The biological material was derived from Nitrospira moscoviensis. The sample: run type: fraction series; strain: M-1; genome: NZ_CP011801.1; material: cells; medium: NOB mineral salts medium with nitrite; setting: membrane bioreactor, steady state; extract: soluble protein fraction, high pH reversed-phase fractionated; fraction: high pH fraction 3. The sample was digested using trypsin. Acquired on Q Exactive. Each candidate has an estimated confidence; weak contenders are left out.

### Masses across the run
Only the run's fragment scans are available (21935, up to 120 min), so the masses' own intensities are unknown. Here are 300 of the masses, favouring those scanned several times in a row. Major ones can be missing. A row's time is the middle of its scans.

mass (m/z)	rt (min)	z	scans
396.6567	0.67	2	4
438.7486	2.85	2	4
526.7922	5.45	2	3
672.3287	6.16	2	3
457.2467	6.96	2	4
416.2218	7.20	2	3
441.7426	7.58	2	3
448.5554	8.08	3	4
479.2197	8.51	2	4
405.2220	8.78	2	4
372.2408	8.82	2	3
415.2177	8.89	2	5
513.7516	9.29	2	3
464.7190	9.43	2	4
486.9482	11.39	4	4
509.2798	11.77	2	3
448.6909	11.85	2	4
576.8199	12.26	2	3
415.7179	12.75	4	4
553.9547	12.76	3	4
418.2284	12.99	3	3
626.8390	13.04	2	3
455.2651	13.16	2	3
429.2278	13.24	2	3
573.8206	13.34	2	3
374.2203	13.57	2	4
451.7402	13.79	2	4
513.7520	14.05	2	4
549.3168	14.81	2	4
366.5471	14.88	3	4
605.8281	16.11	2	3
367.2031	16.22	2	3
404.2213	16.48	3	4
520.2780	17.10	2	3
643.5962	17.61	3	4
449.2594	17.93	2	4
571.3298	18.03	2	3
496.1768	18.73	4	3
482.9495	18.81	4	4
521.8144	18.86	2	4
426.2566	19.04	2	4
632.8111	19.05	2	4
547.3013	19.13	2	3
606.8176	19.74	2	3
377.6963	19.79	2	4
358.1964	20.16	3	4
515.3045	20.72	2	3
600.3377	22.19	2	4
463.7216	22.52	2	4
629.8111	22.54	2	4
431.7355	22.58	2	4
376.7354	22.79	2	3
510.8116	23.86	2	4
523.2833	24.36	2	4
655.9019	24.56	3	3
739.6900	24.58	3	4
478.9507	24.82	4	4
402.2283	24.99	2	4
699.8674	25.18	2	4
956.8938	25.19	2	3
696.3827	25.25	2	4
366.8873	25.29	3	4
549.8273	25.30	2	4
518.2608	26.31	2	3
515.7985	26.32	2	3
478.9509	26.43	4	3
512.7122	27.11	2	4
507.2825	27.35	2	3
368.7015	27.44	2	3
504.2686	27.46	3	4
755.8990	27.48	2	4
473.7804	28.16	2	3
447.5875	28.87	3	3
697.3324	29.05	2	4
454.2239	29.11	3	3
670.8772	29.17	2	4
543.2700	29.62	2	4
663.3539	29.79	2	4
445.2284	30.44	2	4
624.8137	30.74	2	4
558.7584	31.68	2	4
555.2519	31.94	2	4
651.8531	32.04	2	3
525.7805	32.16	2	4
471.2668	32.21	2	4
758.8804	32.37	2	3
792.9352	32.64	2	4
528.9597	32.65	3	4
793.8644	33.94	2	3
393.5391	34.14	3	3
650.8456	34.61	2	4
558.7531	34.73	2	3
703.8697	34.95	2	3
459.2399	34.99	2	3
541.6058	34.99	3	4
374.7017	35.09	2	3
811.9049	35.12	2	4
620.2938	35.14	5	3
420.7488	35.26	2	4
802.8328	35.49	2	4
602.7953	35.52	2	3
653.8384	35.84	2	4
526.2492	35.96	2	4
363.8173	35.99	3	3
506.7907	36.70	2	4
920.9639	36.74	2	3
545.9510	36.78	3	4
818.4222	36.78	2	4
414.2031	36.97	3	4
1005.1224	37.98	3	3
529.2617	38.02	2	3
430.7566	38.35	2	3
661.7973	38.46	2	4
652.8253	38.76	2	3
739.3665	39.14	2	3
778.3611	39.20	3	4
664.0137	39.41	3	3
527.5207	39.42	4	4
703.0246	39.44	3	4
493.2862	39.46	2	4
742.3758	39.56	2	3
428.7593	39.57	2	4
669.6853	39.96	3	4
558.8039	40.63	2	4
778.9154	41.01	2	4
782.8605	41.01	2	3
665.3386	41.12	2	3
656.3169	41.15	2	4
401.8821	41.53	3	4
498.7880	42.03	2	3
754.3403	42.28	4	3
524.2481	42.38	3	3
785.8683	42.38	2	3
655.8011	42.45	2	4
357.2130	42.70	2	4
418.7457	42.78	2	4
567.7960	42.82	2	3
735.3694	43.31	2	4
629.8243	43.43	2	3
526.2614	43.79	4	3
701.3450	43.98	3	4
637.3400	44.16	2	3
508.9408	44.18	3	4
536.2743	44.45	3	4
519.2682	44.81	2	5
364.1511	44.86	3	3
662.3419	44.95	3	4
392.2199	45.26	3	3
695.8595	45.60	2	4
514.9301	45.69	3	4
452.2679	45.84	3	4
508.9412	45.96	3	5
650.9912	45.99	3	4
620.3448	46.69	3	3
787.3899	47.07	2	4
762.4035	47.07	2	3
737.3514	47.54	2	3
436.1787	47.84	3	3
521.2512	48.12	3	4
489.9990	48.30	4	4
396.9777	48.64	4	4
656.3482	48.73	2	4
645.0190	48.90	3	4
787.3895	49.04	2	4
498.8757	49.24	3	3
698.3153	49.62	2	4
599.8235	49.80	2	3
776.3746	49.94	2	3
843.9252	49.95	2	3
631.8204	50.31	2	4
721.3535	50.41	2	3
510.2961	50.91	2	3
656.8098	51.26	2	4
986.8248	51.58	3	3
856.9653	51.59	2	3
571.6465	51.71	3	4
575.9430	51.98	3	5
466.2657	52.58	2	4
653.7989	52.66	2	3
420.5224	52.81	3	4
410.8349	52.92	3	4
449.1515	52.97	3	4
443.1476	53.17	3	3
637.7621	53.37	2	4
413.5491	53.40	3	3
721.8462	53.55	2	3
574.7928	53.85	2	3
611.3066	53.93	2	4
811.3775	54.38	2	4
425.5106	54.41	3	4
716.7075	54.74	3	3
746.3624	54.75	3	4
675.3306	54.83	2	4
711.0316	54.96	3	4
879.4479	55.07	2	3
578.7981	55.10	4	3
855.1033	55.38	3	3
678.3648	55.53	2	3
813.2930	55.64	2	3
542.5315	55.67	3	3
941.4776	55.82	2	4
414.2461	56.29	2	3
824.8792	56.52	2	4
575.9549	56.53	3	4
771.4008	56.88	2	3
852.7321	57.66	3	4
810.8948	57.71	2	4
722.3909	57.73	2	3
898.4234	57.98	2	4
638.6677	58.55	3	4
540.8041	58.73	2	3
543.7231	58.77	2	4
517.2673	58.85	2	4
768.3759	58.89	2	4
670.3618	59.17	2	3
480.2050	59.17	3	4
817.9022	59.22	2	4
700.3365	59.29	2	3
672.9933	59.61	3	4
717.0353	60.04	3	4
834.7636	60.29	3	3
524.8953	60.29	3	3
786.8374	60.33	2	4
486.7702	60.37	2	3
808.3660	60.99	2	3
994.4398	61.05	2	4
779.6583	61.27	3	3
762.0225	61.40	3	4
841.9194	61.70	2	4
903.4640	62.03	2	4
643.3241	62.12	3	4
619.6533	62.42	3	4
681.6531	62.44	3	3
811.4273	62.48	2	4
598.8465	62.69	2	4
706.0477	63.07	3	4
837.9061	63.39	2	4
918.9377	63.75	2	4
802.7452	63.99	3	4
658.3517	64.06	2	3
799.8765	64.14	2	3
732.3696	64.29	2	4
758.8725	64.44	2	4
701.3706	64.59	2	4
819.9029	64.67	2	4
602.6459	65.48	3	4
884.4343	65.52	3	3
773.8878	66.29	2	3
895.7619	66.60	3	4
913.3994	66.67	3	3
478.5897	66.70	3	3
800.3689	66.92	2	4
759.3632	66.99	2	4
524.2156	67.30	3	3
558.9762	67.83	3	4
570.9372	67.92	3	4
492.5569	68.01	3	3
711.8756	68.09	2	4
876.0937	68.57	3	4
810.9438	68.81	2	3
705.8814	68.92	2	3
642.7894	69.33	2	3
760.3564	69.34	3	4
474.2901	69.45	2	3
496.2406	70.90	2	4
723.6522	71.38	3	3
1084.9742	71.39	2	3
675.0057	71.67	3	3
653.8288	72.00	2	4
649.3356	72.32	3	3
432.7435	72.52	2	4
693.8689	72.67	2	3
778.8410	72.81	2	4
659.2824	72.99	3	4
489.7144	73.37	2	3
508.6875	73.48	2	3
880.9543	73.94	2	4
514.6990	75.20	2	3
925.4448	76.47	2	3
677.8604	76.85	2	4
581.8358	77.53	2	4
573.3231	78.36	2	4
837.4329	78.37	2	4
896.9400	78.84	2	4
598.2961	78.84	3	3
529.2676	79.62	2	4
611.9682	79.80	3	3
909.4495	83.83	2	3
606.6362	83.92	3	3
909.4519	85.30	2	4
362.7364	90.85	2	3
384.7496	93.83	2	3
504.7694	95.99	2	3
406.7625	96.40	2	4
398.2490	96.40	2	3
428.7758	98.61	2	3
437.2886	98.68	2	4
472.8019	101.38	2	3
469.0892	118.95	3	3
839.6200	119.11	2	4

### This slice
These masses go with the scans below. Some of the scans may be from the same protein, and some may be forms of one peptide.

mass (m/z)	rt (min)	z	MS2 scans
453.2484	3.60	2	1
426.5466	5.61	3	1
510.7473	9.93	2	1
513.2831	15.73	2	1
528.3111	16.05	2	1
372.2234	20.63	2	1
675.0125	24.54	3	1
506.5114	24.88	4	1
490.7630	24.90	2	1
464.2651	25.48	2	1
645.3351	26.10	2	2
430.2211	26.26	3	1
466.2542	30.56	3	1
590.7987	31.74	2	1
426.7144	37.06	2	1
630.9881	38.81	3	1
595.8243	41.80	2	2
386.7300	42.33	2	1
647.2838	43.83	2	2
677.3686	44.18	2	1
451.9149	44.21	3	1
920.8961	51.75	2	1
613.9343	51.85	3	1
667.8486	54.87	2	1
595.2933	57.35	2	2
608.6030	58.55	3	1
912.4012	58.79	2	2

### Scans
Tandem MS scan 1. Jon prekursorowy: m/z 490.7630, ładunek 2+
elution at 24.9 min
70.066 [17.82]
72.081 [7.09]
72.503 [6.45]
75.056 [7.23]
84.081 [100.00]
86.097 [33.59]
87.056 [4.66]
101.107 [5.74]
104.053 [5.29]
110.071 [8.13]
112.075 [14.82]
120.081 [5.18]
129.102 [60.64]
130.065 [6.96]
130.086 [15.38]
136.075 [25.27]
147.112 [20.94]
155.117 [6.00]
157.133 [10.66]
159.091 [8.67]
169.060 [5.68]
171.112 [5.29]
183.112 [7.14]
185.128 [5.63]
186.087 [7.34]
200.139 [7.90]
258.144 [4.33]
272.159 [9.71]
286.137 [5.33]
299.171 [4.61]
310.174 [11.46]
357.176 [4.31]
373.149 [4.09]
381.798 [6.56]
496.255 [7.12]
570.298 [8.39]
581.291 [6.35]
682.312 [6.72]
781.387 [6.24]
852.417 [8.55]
Candidate: KAVADWYK
Match confidence: near certain
Annotation: {"147.112": "y_1", "310.174": "y_2", "496.255": "y_3", "682.312": "y_5", "781.387": "y_6", "852.417": "y_7", "200.139": "b_2", "129.102": "y_1-H2O", "130.086": "y_1-NH3", "183.112": "b_2-NH3", "101.107": "a_1", "286.137": "int. VAD", "357.176": "int. AVAD", "373.149": "int. ADW", "72.081": "imm(V)", "84.081": "imm(K-NH3)", "136.075": "imm(Y)", "159.091": "imm(W)"}

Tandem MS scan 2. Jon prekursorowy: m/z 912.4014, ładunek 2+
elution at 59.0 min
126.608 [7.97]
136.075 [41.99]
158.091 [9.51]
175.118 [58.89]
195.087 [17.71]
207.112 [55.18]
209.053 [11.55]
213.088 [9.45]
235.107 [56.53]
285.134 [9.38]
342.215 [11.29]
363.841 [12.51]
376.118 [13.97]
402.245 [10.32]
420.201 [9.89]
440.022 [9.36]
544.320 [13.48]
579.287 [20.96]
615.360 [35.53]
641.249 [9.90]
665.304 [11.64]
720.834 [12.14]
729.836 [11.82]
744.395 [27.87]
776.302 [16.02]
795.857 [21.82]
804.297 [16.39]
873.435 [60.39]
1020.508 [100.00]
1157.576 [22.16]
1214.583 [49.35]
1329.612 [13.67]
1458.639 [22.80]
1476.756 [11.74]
Candidate: AYMEDGHFEEAANALR
Match confidence: near certain
Annotation: {"175.118": "y_1", "544.320": "y_5", "615.360": "y_6", "744.395": "y_7", "873.435": "y_8", "1020.508": "y_9", "1157.576": "y_10", "579.287": "y_10++", "1214.583": "y_11", "1329.612": "y_12", "665.304": "y_12++", "1458.639": "y_13", "729.836": "y_13++", "235.107": "b_2", "804.297": "b_7", "158.091": "y_1-NH3", "342.215": "y_3-NH3", "720.834": "y_13-H2O++", "207.112": "a_2", "776.302": "a_7", "195.087": "int. GH", "285.134": "int. HF", "376.118": "int. MED", "136.075": "imm(Y)"}

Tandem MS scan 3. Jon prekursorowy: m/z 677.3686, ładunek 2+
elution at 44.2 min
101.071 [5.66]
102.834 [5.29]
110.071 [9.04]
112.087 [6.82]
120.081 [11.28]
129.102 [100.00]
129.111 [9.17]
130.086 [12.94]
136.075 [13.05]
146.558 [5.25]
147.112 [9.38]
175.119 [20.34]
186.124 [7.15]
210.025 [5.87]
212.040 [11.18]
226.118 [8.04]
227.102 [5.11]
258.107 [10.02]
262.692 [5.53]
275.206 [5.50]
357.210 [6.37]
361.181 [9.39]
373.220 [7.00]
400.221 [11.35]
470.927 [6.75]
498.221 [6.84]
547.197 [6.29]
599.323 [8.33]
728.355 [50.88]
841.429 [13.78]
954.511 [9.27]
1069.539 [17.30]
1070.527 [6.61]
Candidate: GVKDLLPEETPR
Match confidence: near certain
Annotation: {"175.119": "y_1", "373.220": "y_3", "728.355": "y_6", "841.429": "y_7", "954.511": "y_8", "1069.539": "y_9", "599.323": "y_10++", "400.221": "b_4", "129.102": "a_2", "227.102": "int. PE", "357.210": "int. KDL", "112.087": "imm(R-NH3)"}

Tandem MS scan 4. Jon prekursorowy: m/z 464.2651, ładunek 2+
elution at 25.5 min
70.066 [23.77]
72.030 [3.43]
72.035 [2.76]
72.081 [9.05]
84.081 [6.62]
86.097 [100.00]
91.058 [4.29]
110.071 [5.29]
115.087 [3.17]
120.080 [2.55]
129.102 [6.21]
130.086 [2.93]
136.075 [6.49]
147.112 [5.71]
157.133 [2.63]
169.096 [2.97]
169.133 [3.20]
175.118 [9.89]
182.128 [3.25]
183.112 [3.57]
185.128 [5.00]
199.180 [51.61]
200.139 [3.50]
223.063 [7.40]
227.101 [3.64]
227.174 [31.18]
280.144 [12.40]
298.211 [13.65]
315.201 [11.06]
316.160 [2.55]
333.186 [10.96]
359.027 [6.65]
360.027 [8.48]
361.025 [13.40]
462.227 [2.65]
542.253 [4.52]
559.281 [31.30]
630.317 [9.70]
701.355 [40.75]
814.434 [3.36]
Candidate: LLAAPETGR
Match confidence: near certain
Annotation: {"175.118": "y_1", "333.186": "y_3", "462.227": "y_4", "559.281": "y_5", "280.144": "y_5++", "630.317": "y_6", "701.355": "y_7", "814.434": "y_8", "227.174": "b_2", "298.211": "b_3", "316.160": "y_3-NH3", "542.253": "y_5-NH3", "199.180": "a_2", "157.133": "int. LA-CO", "169.096": "int. AP", "185.128": "int. LA", "227.101": "int. PE", "70.066": "imm(P)", "86.097": "imm(L/I)"}

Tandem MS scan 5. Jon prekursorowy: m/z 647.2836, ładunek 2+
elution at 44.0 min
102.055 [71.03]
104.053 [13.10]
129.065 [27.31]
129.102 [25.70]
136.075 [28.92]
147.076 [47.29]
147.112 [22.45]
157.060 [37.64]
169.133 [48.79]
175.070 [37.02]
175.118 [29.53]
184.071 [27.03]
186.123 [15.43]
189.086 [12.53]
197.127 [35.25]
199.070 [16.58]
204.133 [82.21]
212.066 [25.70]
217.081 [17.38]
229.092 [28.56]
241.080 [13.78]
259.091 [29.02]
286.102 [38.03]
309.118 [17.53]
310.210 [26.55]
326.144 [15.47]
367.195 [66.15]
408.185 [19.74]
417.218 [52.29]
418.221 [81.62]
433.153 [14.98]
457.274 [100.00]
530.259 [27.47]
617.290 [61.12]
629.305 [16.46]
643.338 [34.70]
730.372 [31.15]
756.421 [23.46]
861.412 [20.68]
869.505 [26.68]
Candidate: SSEEMISYYGK
Match confidence: near certain
Annotation: {"147.112": "y_1", "204.133": "y_2", "367.195": "y_3", "530.259": "y_4", "617.290": "y_5", "730.372": "y_6", "861.412": "y_7", "175.070": "b_2", "433.153": "b_4", "129.102": "y_1-H2O", "186.123": "y_2-H2O", "157.060": "b_2-H2O", "286.102": "b_3-H2O", "147.076": "a_2", "102.055": "imm(E)", "104.053": "imm(M)", "136.075": "imm(Y)"}
Further peaks fit a co-eluting peptide: NNPVLIGEPGVGK (2+), giving b_2 229.092, b_3 326.144, y_5 457.274, y_7 643.338, y_8 756.421, y_9 869.505

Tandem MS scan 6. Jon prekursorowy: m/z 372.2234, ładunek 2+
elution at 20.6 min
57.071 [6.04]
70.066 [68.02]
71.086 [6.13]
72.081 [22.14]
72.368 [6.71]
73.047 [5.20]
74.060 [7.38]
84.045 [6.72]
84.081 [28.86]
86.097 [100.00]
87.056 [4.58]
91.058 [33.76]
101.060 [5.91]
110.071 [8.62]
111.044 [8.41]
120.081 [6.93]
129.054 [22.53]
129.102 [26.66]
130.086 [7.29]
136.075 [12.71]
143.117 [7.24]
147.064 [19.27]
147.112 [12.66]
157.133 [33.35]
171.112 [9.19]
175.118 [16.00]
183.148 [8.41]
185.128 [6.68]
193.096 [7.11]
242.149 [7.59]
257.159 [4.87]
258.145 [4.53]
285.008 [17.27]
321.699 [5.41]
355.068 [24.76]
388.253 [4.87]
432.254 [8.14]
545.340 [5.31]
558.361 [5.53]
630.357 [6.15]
Candidate: LGAIVDR
Match confidence: toss-up
Annotation: {"175.118": "y_1", "630.357": "y_6", "171.112": "b_2", "242.149": "b_3", "143.117": "a_2", "72.081": "imm(V)", "86.097": "imm(L/I)"}

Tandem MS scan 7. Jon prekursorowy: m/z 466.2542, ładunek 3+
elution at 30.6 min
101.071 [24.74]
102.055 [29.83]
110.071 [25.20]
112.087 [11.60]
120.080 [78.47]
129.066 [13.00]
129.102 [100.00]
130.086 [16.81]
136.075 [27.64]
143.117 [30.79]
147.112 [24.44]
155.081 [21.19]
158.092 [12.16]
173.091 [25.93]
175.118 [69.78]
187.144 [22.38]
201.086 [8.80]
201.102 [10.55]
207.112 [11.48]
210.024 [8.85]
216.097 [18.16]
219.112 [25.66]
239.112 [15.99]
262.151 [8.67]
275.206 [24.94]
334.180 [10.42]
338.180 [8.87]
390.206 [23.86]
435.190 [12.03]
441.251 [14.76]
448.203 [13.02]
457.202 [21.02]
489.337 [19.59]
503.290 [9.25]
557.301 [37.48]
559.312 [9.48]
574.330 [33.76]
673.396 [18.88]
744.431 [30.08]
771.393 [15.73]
Candidate: EATLTHAVALQSR
Match confidence: near certain
Annotation: {"175.118": "y_1", "262.151": "y_2", "390.206": "y_3", "503.290": "y_4", "574.330": "y_5", "673.396": "y_6", "744.431": "y_7", "441.251": "y_8++", "201.086": "b_2", "158.092": "y_1-NH3", "557.301": "y_5-NH3", "102.055": "a_1", "173.091": "a_2", "101.071": "imm(Q)", "110.071": "imm(H)", "112.087": "imm(R-NH3)"}

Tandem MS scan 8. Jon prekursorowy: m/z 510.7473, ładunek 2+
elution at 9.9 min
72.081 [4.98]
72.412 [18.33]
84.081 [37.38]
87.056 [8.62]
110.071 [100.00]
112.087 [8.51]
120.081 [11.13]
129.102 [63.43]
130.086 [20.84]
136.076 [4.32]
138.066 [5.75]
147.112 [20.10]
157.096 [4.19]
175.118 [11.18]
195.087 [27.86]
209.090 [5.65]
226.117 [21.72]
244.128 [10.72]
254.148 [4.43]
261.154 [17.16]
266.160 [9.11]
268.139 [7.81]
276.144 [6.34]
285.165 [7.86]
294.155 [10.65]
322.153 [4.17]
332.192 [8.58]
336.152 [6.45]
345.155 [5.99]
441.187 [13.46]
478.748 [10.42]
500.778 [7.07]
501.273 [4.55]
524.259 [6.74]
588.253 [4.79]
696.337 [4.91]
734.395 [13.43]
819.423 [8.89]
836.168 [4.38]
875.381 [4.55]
Candidate: HGVM(ox)FTANK
Match confidence: near certain
Annotation: {"147.112": "y_1", "261.154": "y_2", "332.192": "y_3", "195.087": "b_2", "294.155": "b_3", "441.187": "b_4", "588.253": "b_5", "345.155": "b_6++", "129.102": "y_1-H2O", "130.086": "y_1-NH3", "244.128": "y_2-NH3", "276.144": "b_3-H2O", "524.259": "b_5-CH4SO", "336.152": "b_6-H2O++", "696.337": "b_7-CH4SO", "266.160": "a_3", "478.748": "precursor-CH4SO++", "157.096": "int. GV", "72.081": "imm(V)", "84.081": "imm(K-NH3)", "87.056": "imm(N)", "110.071": "imm(H)", "120.081": "imm(F)"}

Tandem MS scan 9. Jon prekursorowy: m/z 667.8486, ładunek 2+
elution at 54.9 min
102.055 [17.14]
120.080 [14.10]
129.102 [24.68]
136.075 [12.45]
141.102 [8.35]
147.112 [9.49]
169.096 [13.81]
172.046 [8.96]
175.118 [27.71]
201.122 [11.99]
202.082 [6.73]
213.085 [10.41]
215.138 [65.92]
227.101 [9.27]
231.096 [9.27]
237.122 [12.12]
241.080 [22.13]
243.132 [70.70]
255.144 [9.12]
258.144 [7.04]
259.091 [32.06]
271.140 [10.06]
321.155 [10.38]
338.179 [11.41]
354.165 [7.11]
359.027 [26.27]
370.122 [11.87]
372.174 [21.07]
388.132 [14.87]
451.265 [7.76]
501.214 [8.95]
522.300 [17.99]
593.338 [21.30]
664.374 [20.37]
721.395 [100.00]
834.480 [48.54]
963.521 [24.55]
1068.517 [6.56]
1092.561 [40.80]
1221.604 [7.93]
Candidate: IEEELGAAAIYR
Match confidence: near certain
Annotation: {"175.118": "y_1", "338.179": "y_2", "451.265": "y_3", "522.300": "y_4", "593.338": "y_5", "664.374": "y_6", "721.395": "y_7", "834.480": "y_8", "963.521": "y_9", "1092.561": "y_10", "1221.604": "y_11", "243.132": "b_2", "372.174": "b_3", "501.214": "b_4", "321.155": "y_2-NH3", "354.165": "b_3-H2O", "215.138": "a_2", "231.096": "int. EE-CO", "241.080": "int. EE-H2O", "259.091": "int. EE", "271.140": "int. GAAA", "370.122": "int. EEE-H2O", "388.132": "int. EEE", "102.055": "imm(E)", "136.075": "imm(Y)"}

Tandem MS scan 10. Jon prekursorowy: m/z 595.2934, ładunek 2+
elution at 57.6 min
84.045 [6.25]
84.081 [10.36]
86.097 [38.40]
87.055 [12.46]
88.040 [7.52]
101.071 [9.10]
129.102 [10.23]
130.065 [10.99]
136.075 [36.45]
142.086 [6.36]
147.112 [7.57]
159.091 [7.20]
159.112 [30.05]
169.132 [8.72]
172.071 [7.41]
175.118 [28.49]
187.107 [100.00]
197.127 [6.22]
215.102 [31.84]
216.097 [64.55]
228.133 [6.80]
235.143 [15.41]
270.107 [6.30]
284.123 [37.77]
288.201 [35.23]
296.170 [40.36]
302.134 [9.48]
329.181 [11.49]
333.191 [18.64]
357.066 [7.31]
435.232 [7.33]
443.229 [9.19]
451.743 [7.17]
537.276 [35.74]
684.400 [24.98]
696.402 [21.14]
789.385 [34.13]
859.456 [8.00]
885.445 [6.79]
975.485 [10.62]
Candidate: DVSVGGINDWK
Match confidence: near certain
Annotation: {"147.112": "y_1", "333.191": "y_2", "789.385": "y_7", "975.485": "y_9", "215.102": "b_2", "302.134": "b_3", "129.102": "y_1-H2O", "284.123": "b_3-H2O", "88.040": "a_1", "187.107": "a_2", "228.133": "int. GGI", "84.081": "imm(K-NH3)", "86.097": "imm(L/I)", "87.055": "imm(N)", "159.091": "imm(W)"}

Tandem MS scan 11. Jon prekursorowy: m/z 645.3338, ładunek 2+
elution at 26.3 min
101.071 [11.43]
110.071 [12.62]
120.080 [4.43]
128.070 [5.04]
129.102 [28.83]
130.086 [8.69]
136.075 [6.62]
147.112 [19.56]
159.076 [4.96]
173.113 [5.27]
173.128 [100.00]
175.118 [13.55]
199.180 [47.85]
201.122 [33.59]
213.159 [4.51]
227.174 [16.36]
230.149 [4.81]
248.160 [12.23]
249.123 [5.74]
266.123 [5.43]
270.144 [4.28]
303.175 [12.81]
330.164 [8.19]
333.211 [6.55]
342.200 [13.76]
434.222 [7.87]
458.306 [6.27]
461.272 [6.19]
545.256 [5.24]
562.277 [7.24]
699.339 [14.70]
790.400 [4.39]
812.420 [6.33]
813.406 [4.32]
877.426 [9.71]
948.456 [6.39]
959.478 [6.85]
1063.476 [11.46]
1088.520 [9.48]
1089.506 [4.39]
Candidate: TVEFLHQGETK selected as M+1
Match confidence: very likely
Annotation: {"147.112": "y_1", "248.160": "y_2", "434.222": "y_4", "562.277": "y_5", "699.339": "y_6", "812.420": "y_7", "959.478": "y_8", "1088.520": "y_9", "201.122": "b_2", "330.164": "b_3", "129.102": "y_1-H2O", "130.086": "y_1-NH3", "230.149": "y_2-H2O", "545.256": "y_5-NH3", "173.128": "a_2", "266.123": "int. HQ", "101.071": "imm(Q)", "110.071": "imm(H)", "120.080": "imm(F)"}

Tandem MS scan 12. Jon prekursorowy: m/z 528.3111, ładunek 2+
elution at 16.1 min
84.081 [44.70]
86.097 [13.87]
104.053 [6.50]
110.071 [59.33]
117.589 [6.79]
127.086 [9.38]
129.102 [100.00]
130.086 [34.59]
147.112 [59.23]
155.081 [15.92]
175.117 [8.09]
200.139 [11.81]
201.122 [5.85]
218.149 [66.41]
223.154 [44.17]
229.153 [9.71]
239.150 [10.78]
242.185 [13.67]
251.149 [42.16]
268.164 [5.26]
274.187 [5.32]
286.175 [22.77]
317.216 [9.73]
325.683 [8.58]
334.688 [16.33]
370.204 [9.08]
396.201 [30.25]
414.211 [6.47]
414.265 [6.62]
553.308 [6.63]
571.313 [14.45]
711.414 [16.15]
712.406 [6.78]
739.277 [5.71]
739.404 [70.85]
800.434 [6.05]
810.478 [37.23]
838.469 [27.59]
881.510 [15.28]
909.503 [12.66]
Candidate: VRDLSPAVAK
Match confidence: near certain
Annotation: {"147.112": "y_1", "218.149": "y_2", "317.216": "y_3", "800.434": "y_8", "571.313": "b_5", "334.688": "b_6++", "739.404": "b_7", "370.204": "b_7++", "838.469": "b_8", "909.503": "b_9", "129.102": "y_1-H2O", "130.086": "y_1-NH3", "200.139": "y_2-H2O", "201.122": "y_2-NH3", "239.150": "b_2-NH3", "553.308": "b_5-H2O", "325.683": "b_6-H2O++", "711.414": "a_7", "810.478": "a_8", "881.510": "a_9", "268.164": "int. PAV", "84.081": "imm(K-NH3)", "86.097": "imm(L/I)"}

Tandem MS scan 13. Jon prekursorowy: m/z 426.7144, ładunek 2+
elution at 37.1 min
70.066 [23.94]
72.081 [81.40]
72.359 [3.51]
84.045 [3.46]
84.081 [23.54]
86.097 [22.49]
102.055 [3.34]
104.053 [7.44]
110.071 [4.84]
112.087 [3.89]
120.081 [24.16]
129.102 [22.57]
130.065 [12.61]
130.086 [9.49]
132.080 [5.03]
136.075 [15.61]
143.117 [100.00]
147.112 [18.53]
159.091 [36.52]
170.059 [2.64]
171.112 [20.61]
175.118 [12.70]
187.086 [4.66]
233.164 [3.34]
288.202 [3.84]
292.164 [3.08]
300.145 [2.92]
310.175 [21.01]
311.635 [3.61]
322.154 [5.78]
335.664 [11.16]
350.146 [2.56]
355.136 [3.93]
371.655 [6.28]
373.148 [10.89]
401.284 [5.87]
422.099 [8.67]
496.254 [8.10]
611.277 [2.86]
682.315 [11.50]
Relative to scan 1, the neutral mass is about 128.10 Da lighter. The peaks in common include that scan's y_1, y_2, y_3 and y_5.
Candidate: AVADWYK
Match confidence: near certain
Annotation: {"147.112": "y_1", "310.175": "y_2", "496.254": "y_3", "611.277": "y_4", "682.315": "y_5", "171.112": "b_2", "129.102": "y_1-H2O", "130.086": "y_1-NH3", "292.164": "y_2-H2O", "143.117": "a_2", "322.154": "int. WY-CO", "350.146": "int. WY", "373.148": "int. ADW", "72.081": "imm(V)", "84.081": "imm(K-NH3)", "136.075": "imm(Y)", "159.091": "imm(W)"}

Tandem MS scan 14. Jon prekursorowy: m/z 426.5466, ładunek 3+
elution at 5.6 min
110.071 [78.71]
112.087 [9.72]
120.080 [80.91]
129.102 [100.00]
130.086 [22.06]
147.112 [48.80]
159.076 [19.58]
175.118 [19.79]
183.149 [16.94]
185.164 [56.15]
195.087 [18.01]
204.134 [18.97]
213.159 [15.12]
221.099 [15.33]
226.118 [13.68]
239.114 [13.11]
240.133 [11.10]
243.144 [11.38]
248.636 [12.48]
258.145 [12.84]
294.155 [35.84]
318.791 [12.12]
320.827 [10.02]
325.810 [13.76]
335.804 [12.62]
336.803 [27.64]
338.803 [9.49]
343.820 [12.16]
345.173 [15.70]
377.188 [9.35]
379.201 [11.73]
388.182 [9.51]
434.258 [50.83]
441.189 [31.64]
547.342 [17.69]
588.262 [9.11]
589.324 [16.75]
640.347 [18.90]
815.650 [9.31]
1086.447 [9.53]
Relative to scan 8, the neutral mass is about 257.14 Da heavier. The peaks in common include that scan's b_2, b_3, b_4, b_5 and y_1. Shifted by that mass: that scan's y_3 to 589.324 (y_5 here).
Candidate: HGVM(ox)FTANKEK
Match confidence: near certain
Annotation: {"147.112": "y_1", "589.324": "y_5", "195.087": "b_2", "294.155": "b_3", "441.189": "b_4", "221.099": "b_4++", "588.262": "b_5", "129.102": "y_1-H2O", "130.086": "y_1-NH3", "258.145": "y_2-H2O", "110.071": "imm(H)", "120.080": "imm(F)"}

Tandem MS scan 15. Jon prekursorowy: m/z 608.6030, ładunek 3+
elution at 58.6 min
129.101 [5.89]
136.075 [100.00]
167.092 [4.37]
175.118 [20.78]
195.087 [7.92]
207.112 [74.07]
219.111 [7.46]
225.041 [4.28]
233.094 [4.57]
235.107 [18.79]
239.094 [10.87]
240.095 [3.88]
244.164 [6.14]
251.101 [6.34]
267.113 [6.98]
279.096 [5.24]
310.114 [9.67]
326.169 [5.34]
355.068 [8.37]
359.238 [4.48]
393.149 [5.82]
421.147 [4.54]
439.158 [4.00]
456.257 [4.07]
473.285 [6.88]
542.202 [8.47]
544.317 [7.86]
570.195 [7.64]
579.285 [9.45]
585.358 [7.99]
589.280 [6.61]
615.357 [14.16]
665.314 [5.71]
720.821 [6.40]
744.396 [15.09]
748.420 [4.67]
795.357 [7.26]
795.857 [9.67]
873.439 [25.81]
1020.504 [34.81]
Same neutral mass as scan 2, in a different charge state and at about the same time. Recurring here: scan 2's y_1, y_5, y_6, y_7, y_8, y_9, y_10++ and y_12++.
Candidate: AYMEDGHFEEAANALR
Match confidence: near certain
Annotation: {"175.118": "y_1", "359.238": "y_3", "473.285": "y_4", "544.317": "y_5", "615.357": "y_6", "744.396": "y_7", "873.439": "y_8", "1020.504": "y_9", "579.285": "y_10++", "665.314": "y_12++", "795.357": "y_14++", "235.107": "b_2", "456.257": "y_4-NH3", "720.821": "y_13-H2O++", "207.112": "a_2", "167.092": "int. GH-CO", "195.087": "int. GH", "310.114": "int. DGH", "439.158": "int. EDGH", "136.075": "imm(Y)", "795.857": "y_14++ 13C"}

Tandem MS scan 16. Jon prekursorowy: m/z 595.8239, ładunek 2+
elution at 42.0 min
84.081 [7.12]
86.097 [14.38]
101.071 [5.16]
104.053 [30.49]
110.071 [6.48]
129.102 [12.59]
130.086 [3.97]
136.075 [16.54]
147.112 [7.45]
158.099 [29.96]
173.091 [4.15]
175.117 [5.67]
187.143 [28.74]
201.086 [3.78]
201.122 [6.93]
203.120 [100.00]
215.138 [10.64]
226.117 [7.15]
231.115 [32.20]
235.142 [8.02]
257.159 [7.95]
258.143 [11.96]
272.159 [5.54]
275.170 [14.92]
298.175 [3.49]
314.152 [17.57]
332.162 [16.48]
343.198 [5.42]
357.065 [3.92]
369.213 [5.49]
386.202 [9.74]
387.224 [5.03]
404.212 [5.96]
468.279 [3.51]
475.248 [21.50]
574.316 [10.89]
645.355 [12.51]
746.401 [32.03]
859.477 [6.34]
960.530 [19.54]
Candidate: MVTITAVAEQK
Match confidence: near certain
Annotation: {"147.112": "y_1", "275.170": "y_2", "404.212": "y_3", "475.248": "y_4", "574.316": "y_5", "645.355": "y_6", "746.401": "y_7", "859.477": "y_8", "960.530": "y_9", "231.115": "b_2", "332.162": "b_3", "129.102": "y_1-H2O", "130.086": "y_1-NH3", "257.159": "y_2-H2O", "258.143": "y_2-NH3", "386.202": "y_3-H2O", "314.152": "b_3-H2O", "203.120": "a_2", "173.091": "int. TA", "187.143": "int. TI-CO", "201.086": "int. AE", "201.122": "int. VT", "215.138": "int. TI", "272.159": "int. TAV", "343.198": "int. TAVA", "387.224": "int. TITA", "84.081": "imm(K-NH3)", "86.097": "imm(L/I)", "101.071": "imm(Q)", "104.053": "imm(M)"}

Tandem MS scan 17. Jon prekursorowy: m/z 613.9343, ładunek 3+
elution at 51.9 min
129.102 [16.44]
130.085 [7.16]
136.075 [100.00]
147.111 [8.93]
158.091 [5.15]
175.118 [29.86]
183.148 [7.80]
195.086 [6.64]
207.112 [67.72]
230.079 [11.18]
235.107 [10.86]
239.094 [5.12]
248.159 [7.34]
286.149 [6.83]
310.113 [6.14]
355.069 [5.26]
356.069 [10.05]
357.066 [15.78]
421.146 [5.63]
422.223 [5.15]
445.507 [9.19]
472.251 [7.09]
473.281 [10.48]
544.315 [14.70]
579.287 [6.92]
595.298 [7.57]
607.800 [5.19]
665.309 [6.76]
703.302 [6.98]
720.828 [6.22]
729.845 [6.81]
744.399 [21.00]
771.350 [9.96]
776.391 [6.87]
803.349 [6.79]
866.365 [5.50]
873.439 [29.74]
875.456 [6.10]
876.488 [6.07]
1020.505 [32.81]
Compared with scan 2, the neutral mass is about 15.99 Da heavier. Recurring here: that scan's b_2, y_1, y_5, y_7, y_8, y_9, y_10++ and y_12++.
Candidate: AYM(ox)EDGHFEEAANALR
Match confidence: near certain
Annotation: {"175.118": "y_1", "473.281": "y_4", "544.315": "y_5", "744.399": "y_7", "873.439": "y_8", "1020.505": "y_9", "579.287": "y_10++", "607.800": "y_11++", "665.309": "y_12++", "803.349": "y_14++", "235.107": "b_2", "158.091": "y_1-NH3", "720.828": "y_13-H2O++", "771.350": "y_14-CH4SO++", "207.112": "a_2", "195.086": "int. GH", "310.113": "int. DGH", "136.075": "imm(Y)"}

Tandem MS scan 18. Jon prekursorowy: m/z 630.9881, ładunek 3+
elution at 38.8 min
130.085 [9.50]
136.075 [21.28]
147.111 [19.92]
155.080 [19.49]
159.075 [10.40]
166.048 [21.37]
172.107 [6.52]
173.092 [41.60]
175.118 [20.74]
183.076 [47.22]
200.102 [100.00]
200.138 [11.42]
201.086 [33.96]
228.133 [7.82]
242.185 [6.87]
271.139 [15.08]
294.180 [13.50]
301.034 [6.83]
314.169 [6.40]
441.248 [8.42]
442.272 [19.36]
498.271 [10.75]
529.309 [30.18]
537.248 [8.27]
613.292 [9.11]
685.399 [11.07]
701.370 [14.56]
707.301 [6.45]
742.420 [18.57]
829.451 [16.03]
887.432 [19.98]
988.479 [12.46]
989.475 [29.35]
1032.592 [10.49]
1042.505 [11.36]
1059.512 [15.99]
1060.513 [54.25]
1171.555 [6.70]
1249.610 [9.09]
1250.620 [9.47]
Candidate: AEAELKYEQSGGVSPVAR
Match confidence: very likely
Annotation: {"175.118": "y_1", "442.272": "y_4", "529.309": "y_5", "685.399": "y_7", "742.420": "y_8", "829.451": "y_9", "1249.610": "y_12", "201.086": "b_2", "183.076": "b_2-H2O", "173.092": "a_2", "314.169": "int. AEL", "136.075": "imm(Y)", "1250.620": "y_12 13C"}

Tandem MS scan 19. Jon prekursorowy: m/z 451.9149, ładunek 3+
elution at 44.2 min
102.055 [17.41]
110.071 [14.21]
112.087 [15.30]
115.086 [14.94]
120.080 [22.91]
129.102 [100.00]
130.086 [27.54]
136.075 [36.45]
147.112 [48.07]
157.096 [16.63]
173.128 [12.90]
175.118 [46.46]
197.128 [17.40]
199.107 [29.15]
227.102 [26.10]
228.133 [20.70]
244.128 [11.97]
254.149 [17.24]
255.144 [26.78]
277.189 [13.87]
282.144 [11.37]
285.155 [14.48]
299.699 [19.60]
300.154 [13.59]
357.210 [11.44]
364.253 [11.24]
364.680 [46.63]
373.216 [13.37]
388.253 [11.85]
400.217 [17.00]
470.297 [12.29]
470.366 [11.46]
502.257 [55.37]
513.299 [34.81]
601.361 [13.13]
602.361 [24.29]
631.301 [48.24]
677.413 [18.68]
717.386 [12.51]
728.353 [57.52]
The same neutral mass as scan 3, at another charge and at about the same time. Shared peaks include that scan's b_4, y_1, y_3 and y_6.
Candidate: GVKDLLPEETPR
Match confidence: near certain
Annotation: {"175.118": "y_1", "373.216": "y_3", "502.257": "y_4", "631.301": "y_5", "728.353": "y_6", "364.680": "y_6++", "157.096": "b_2", "400.217": "b_4", "513.299": "b_5", "255.144": "y_2-NH3", "129.102": "a_2", "199.107": "int. TP", "227.102": "int. PE", "244.128": "int. KD", "357.210": "int. KDL", "470.297": "int. KDLL", "102.055": "imm(E)", "112.087": "imm(R-NH3)"}

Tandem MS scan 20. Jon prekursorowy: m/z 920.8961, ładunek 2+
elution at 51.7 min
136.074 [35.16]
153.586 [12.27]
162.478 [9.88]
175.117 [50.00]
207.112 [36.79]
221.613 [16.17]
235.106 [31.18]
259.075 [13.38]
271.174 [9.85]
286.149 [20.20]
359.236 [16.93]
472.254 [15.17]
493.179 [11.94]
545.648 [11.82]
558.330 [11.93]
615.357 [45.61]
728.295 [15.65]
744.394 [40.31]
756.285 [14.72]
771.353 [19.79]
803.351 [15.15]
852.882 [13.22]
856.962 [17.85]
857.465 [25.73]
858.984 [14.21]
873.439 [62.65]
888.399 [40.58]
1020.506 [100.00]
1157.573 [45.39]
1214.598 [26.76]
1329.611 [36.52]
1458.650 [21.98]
Candidate: AYM(ox)EDGHFEEAANALR selected as M+1
Match confidence: near certain
Annotation: {"175.117": "y_1", "359.236": "y_3", "615.357": "y_6", "744.394": "y_7", "873.439": "y_8", "1020.506": "y_9", "1157.573": "y_10", "1214.598": "y_11", "1329.611": "y_12", "1458.650": "y_13", "803.351": "y_14++", "235.106": "b_2", "271.174": "y_2-NH3", "771.353": "y_14-CH4SO++", "493.179": "b_4-H2O", "207.112": "a_2", "888.399": "precursor-CH4SO++", "136.074": "imm(Y)"}

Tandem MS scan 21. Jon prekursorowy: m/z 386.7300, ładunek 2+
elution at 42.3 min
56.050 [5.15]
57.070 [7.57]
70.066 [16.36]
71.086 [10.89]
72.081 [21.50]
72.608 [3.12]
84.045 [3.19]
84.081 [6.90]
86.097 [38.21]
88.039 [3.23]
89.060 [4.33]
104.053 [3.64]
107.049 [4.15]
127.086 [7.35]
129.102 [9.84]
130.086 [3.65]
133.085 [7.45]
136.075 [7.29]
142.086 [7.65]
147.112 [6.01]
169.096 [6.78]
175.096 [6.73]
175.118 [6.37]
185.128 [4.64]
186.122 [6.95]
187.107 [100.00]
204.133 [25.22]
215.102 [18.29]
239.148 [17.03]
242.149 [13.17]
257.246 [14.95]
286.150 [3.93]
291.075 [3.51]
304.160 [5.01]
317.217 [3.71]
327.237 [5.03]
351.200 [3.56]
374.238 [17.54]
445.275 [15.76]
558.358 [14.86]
Candidate: DVLAGLGK
Match confidence: near certain
Annotation: {"147.112": "y_1", "204.133": "y_2", "317.217": "y_3", "374.238": "y_4", "445.275": "y_5", "558.358": "y_6", "215.102": "b_2", "129.102": "y_1-H2O", "130.086": "y_1-NH3", "186.122": "y_2-H2O", "88.039": "a_1", "187.107": "a_2", "185.128": "int. LA", "242.149": "int. LAG", "72.081": "imm(V)", "84.081": "imm(K-NH3)", "86.097": "imm(L/I)"}

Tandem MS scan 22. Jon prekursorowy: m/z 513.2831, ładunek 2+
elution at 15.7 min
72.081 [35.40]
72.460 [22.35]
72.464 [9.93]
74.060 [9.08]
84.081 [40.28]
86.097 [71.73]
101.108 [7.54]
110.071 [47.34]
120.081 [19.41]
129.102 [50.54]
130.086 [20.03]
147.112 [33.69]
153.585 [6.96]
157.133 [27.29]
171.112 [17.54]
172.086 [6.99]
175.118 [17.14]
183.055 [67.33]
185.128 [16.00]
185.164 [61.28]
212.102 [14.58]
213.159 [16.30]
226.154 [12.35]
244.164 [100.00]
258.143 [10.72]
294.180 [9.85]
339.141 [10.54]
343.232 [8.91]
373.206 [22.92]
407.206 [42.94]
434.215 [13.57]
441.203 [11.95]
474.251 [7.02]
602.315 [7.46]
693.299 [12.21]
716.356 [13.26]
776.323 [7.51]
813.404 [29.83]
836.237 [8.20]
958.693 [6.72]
Candidate: LVPNQTPEK
Match confidence: near certain
Annotation: {"147.112": "y_1", "373.206": "y_3", "474.251": "y_4", "602.315": "y_5", "716.356": "y_6", "813.404": "y_7", "407.206": "y_7++", "213.159": "b_2", "129.102": "y_1-H2O", "130.086": "y_1-NH3", "258.143": "y_2-H2O", "185.164": "a_2", "441.203": "int. PNQT", "72.081": "imm(V)", "74.060": "imm(T)", "84.081": "imm(K-NH3)", "86.097": "imm(L/I)", "101.108": "imm(K)"}

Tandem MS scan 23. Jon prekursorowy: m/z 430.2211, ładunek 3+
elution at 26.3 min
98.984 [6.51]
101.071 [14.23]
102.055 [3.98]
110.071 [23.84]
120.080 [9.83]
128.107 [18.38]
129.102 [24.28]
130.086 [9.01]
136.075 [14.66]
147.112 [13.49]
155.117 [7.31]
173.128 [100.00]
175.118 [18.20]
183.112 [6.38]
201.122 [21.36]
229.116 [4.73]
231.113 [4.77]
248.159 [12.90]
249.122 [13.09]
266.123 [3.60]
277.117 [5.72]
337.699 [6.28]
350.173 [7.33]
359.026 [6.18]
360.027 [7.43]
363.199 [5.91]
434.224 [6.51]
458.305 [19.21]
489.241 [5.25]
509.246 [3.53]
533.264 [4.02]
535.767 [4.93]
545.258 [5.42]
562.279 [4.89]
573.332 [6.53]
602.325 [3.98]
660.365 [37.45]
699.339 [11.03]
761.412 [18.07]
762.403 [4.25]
Candidate: TVEFLHQGETK
Match confidence: near certain
Annotation: {"147.112": "y_1", "248.159": "y_2", "434.224": "y_4", "562.279": "y_5", "699.339": "y_6", "350.173": "y_6++", "201.122": "b_2", "129.102": "y_1-H2O", "130.086": "y_1-NH3", "545.258": "y_5-NH3", "535.767": "y_9-H2O++", "183.112": "b_2-H2O", "173.128": "a_2", "229.116": "int. VE", "249.122": "int. EF-CO", "266.123": "int. HQ", "277.117": "int. EF", "101.071": "imm(Q)", "102.055": "imm(E)", "110.071": "imm(H)", "120.080": "imm(F)"}
Further peaks fit a co-eluting peptide: VTSDGLLR (2+), giving y_1 175.118, y_4 458.305, y_5 573.332, y_6 660.365, y_7 761.412

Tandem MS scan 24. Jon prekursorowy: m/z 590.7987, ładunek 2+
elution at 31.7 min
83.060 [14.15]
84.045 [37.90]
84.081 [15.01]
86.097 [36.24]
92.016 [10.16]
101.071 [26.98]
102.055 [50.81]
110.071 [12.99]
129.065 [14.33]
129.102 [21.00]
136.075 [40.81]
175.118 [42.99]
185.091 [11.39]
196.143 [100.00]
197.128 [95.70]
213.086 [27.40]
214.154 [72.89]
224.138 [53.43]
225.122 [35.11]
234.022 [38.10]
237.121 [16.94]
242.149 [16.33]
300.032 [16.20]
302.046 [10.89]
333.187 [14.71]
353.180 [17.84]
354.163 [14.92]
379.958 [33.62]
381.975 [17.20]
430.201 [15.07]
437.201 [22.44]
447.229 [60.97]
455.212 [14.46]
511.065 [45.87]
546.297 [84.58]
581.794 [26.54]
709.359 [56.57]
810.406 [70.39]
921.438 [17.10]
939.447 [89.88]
Candidate: QLETYVNSAR
Match confidence: near certain
Annotation: {"175.118": "y_1", "333.187": "y_3", "447.229": "y_4", "546.297": "y_5", "709.359": "y_6", "810.406": "y_7", "939.447": "y_8", "242.149": "b_2", "430.201": "y_4-NH3", "921.438": "y_8-H2O", "224.138": "b_2-H2O", "225.122": "b_2-NH3", "353.180": "b_3-H2O", "354.163": "b_3-NH3", "455.212": "b_4-NH3", "101.071": "a_1", "214.154": "a_2", "581.794": "precursor-H2O++", "84.045": "imm(E-H2O)", "86.097": "imm(L/I)", "102.055": "imm(E)", "136.075": "imm(Y)"}

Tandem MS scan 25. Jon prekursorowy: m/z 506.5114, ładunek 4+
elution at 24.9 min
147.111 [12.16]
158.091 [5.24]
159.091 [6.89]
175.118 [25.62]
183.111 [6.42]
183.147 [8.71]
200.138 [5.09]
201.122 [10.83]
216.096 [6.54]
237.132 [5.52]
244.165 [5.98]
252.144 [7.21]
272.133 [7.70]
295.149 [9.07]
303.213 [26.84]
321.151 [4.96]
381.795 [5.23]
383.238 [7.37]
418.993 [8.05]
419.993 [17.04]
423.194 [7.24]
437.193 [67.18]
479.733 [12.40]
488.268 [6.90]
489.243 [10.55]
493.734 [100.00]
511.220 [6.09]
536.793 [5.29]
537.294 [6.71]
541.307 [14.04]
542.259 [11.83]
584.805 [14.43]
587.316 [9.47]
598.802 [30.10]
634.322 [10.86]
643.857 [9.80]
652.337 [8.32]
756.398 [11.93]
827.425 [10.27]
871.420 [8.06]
Candidate: RRDDNSELPLASQSAHVK
Match confidence: near certain
Annotation: {"147.111": "y_1", "383.238": "y_3", "541.307": "y_5", "756.398": "y_7", "827.425": "y_8", "272.133": "b_4++", "437.193": "b_7++", "493.734": "b_8++", "542.259": "b_9++", "598.802": "b_10++", "634.322": "b_11++", "652.337": "y_6-NH3", "216.096": "int. SQ", "237.132": "int. HV"}

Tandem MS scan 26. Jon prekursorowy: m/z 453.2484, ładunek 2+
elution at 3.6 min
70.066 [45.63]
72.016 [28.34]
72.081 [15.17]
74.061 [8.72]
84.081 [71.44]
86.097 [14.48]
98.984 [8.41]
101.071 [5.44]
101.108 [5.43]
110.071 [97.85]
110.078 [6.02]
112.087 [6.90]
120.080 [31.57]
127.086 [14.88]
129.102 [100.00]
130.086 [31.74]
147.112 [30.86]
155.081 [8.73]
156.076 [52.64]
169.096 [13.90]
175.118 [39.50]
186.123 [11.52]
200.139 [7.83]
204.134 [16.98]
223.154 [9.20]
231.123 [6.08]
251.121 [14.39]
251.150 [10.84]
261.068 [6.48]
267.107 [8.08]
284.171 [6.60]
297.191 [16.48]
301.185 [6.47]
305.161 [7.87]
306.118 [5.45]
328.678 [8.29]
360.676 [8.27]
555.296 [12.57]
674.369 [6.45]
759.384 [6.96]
Candidate: RAAQAGFGK
Match confidence: likely
Annotation: {"147.112": "y_1", "204.134": "y_2", "555.296": "b_6", "759.384": "b_8", "129.102": "y_1-H2O", "130.086": "y_1-NH3", "186.123": "y_2-H2O", "84.081": "imm(K-NH3)", "101.071": "imm(Q)", "101.108": "imm(K)", "112.087": "imm(R-NH3)", "120.080": "imm(F)"}

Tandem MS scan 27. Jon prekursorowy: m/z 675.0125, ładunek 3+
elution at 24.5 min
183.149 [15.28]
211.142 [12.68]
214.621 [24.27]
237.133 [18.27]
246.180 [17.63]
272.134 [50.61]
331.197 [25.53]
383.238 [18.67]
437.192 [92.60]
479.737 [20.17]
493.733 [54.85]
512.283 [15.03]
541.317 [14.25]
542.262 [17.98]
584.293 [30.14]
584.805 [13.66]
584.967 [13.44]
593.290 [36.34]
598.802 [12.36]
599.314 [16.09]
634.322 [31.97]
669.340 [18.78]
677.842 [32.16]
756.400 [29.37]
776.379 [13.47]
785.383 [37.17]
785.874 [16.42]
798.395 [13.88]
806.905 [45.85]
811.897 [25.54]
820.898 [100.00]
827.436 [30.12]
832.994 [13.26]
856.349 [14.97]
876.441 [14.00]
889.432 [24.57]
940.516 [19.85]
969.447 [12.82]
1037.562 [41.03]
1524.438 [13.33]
Same neutral mass as scan 25, at another charge and at about the same time. Recurring here: scan 25's b_8++, b_9++, b_10++, b_11++, y_3, y_5, y_7 and y_8.
Candidate: RRDDNSELPLASQSAHVK
Match confidence: near certain
Annotation: {"246.180": "y_2", "383.238": "y_3", "541.317": "y_5", "756.400": "y_7", "827.436": "y_8", "940.516": "y_9", "1037.562": "y_10", "798.395": "y_15++", "214.621": "b_3++", "272.134": "b_4++", "437.192": "b_7++", "493.733": "b_8++", "542.262": "b_9++", "598.802": "b_10++", "634.322": "b_11++", "677.842": "b_12++", "785.383": "b_14++", "820.898": "b_15++", "889.432": "b_16++", "856.349": "b_7-NH3", "969.447": "b_8-NH3", "776.379": "b_14-H2O++", "811.897": "b_15-H2O++", "669.340": "precursor-NH3+++", "183.149": "int. LP-CO", "211.142": "int. LP", "237.133": "int. HV"}

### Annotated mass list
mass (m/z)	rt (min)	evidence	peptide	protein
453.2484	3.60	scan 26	RAAQAGFGK (uncertain)	Putative Peptidase M20 (A0A0K2GJ51), if the peptide is right
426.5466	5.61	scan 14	HGVM(ox)FTANKEK	Putative octaheme cytochrome c (A0A0K2GA08)
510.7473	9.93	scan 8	HGVM(ox)FTANK	Putative octaheme cytochrome c (A0A0K2GA08)
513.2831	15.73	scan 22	LVPNQTPEK	Putative Peptidase M20 (A0A0K2GJ51)
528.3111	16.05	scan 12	VRDLSPAVAK	Putative octaheme cytochrome c (A0A0K2GA08)
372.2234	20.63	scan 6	LGAIVDR (uncertain)	lpd, if the peptide is right
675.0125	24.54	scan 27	RRDDNSELPLASQSAHVK	Dyp-type peroxidase (A0A0K2G6G9)
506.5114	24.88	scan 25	RRDDNSELPLASQSAHVK	Dyp-type peroxidase (A0A0K2G6G9)
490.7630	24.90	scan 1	KAVADWYK	dapL
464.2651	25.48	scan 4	LLAAPETGR	lpd
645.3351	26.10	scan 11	TVEFLHQGETK selected as M+1	lpd
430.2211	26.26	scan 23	TVEFLHQGETK	lpd
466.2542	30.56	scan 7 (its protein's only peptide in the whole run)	EATLTHAVALQSR	PIN domain-containing protein (A0A0K2GIK8) (rests on one peptide)
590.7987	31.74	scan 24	QLETYVNSAR	Putative Peptidase M20 (A0A0K2GJ51)
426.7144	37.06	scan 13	AVADWYK	dapL
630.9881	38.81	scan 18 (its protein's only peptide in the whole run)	AEAELKYEQSGGVSPVAR	Putative Peptidase M22 (A0A0K2GAI9) (rests on one peptide)
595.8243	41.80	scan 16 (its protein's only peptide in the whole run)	MVTITAVAEQK	erpA (rests on one peptide)
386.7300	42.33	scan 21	DVLAGLGK	dapL
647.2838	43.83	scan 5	SSEEMISYYGK	eno
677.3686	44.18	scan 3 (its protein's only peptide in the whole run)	GVKDLLPEETPR	hisS (rests on one peptide)
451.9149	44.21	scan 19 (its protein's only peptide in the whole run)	GVKDLLPEETPR	hisS (rests on one peptide)
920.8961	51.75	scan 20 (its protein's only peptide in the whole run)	AYM(ox)EDGHFEEAANALR selected as M+1	Uncharacterized protein (A0A0K2GHA6) (rests on one peptide)
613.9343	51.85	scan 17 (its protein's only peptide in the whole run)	AYM(ox)EDGHFEEAANALR	Uncharacterized protein (A0A0K2GHA6) (rests on one peptide)
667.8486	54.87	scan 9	IEEELGAAAIYR	eno
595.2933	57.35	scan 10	DVSVGGINDWK	Putative octaheme cytochrome c (A0A0K2GA08)
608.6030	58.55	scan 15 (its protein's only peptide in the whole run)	AYMEDGHFEEAANALR	Uncharacterized protein (A0A0K2GHA6) (rests on one peptide)
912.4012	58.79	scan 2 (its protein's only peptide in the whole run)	AYMEDGHFEEAANALR	Uncharacterized protein (A0A0K2GHA6) (rests on one peptide)

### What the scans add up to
- Scans 1, 13 and 21: 3 peptides of Aminotransferase (dapL, A0A0K2G7A0). These scans cover residues 80-87 and 260-267 of its 391 residues.
- Scans 4, 11 and 23: 2 peptides of Dihydrolipoyl dehydrogenase (lpd, A0A0K2GJQ9). These scans cover residues 237-247 and 388-396 of its 455 residues. Scan 6 may belong here too.
- Scans 5 and 9: 2 peptides of Enolase (eno, A0A0K2GFS9). These scans cover residues 265-275 and 408-419 of its 428 residues.
- Scans 8, 10, 12 and 14: 4 peptides of Putative octaheme cytochrome c (NITMOv2_1281, A0A0K2GA08). These scans cover residues 76-86, 249-259 and 427-436 of its 474 residues.
- Scans 22 and 24: 2 peptides of Putative Peptidase M20 (NITMOv2_4593, A0A0K2GJ51). These scans cover residues 6-15 and 329-337 of its 455 residues. Scan 26 may belong here too.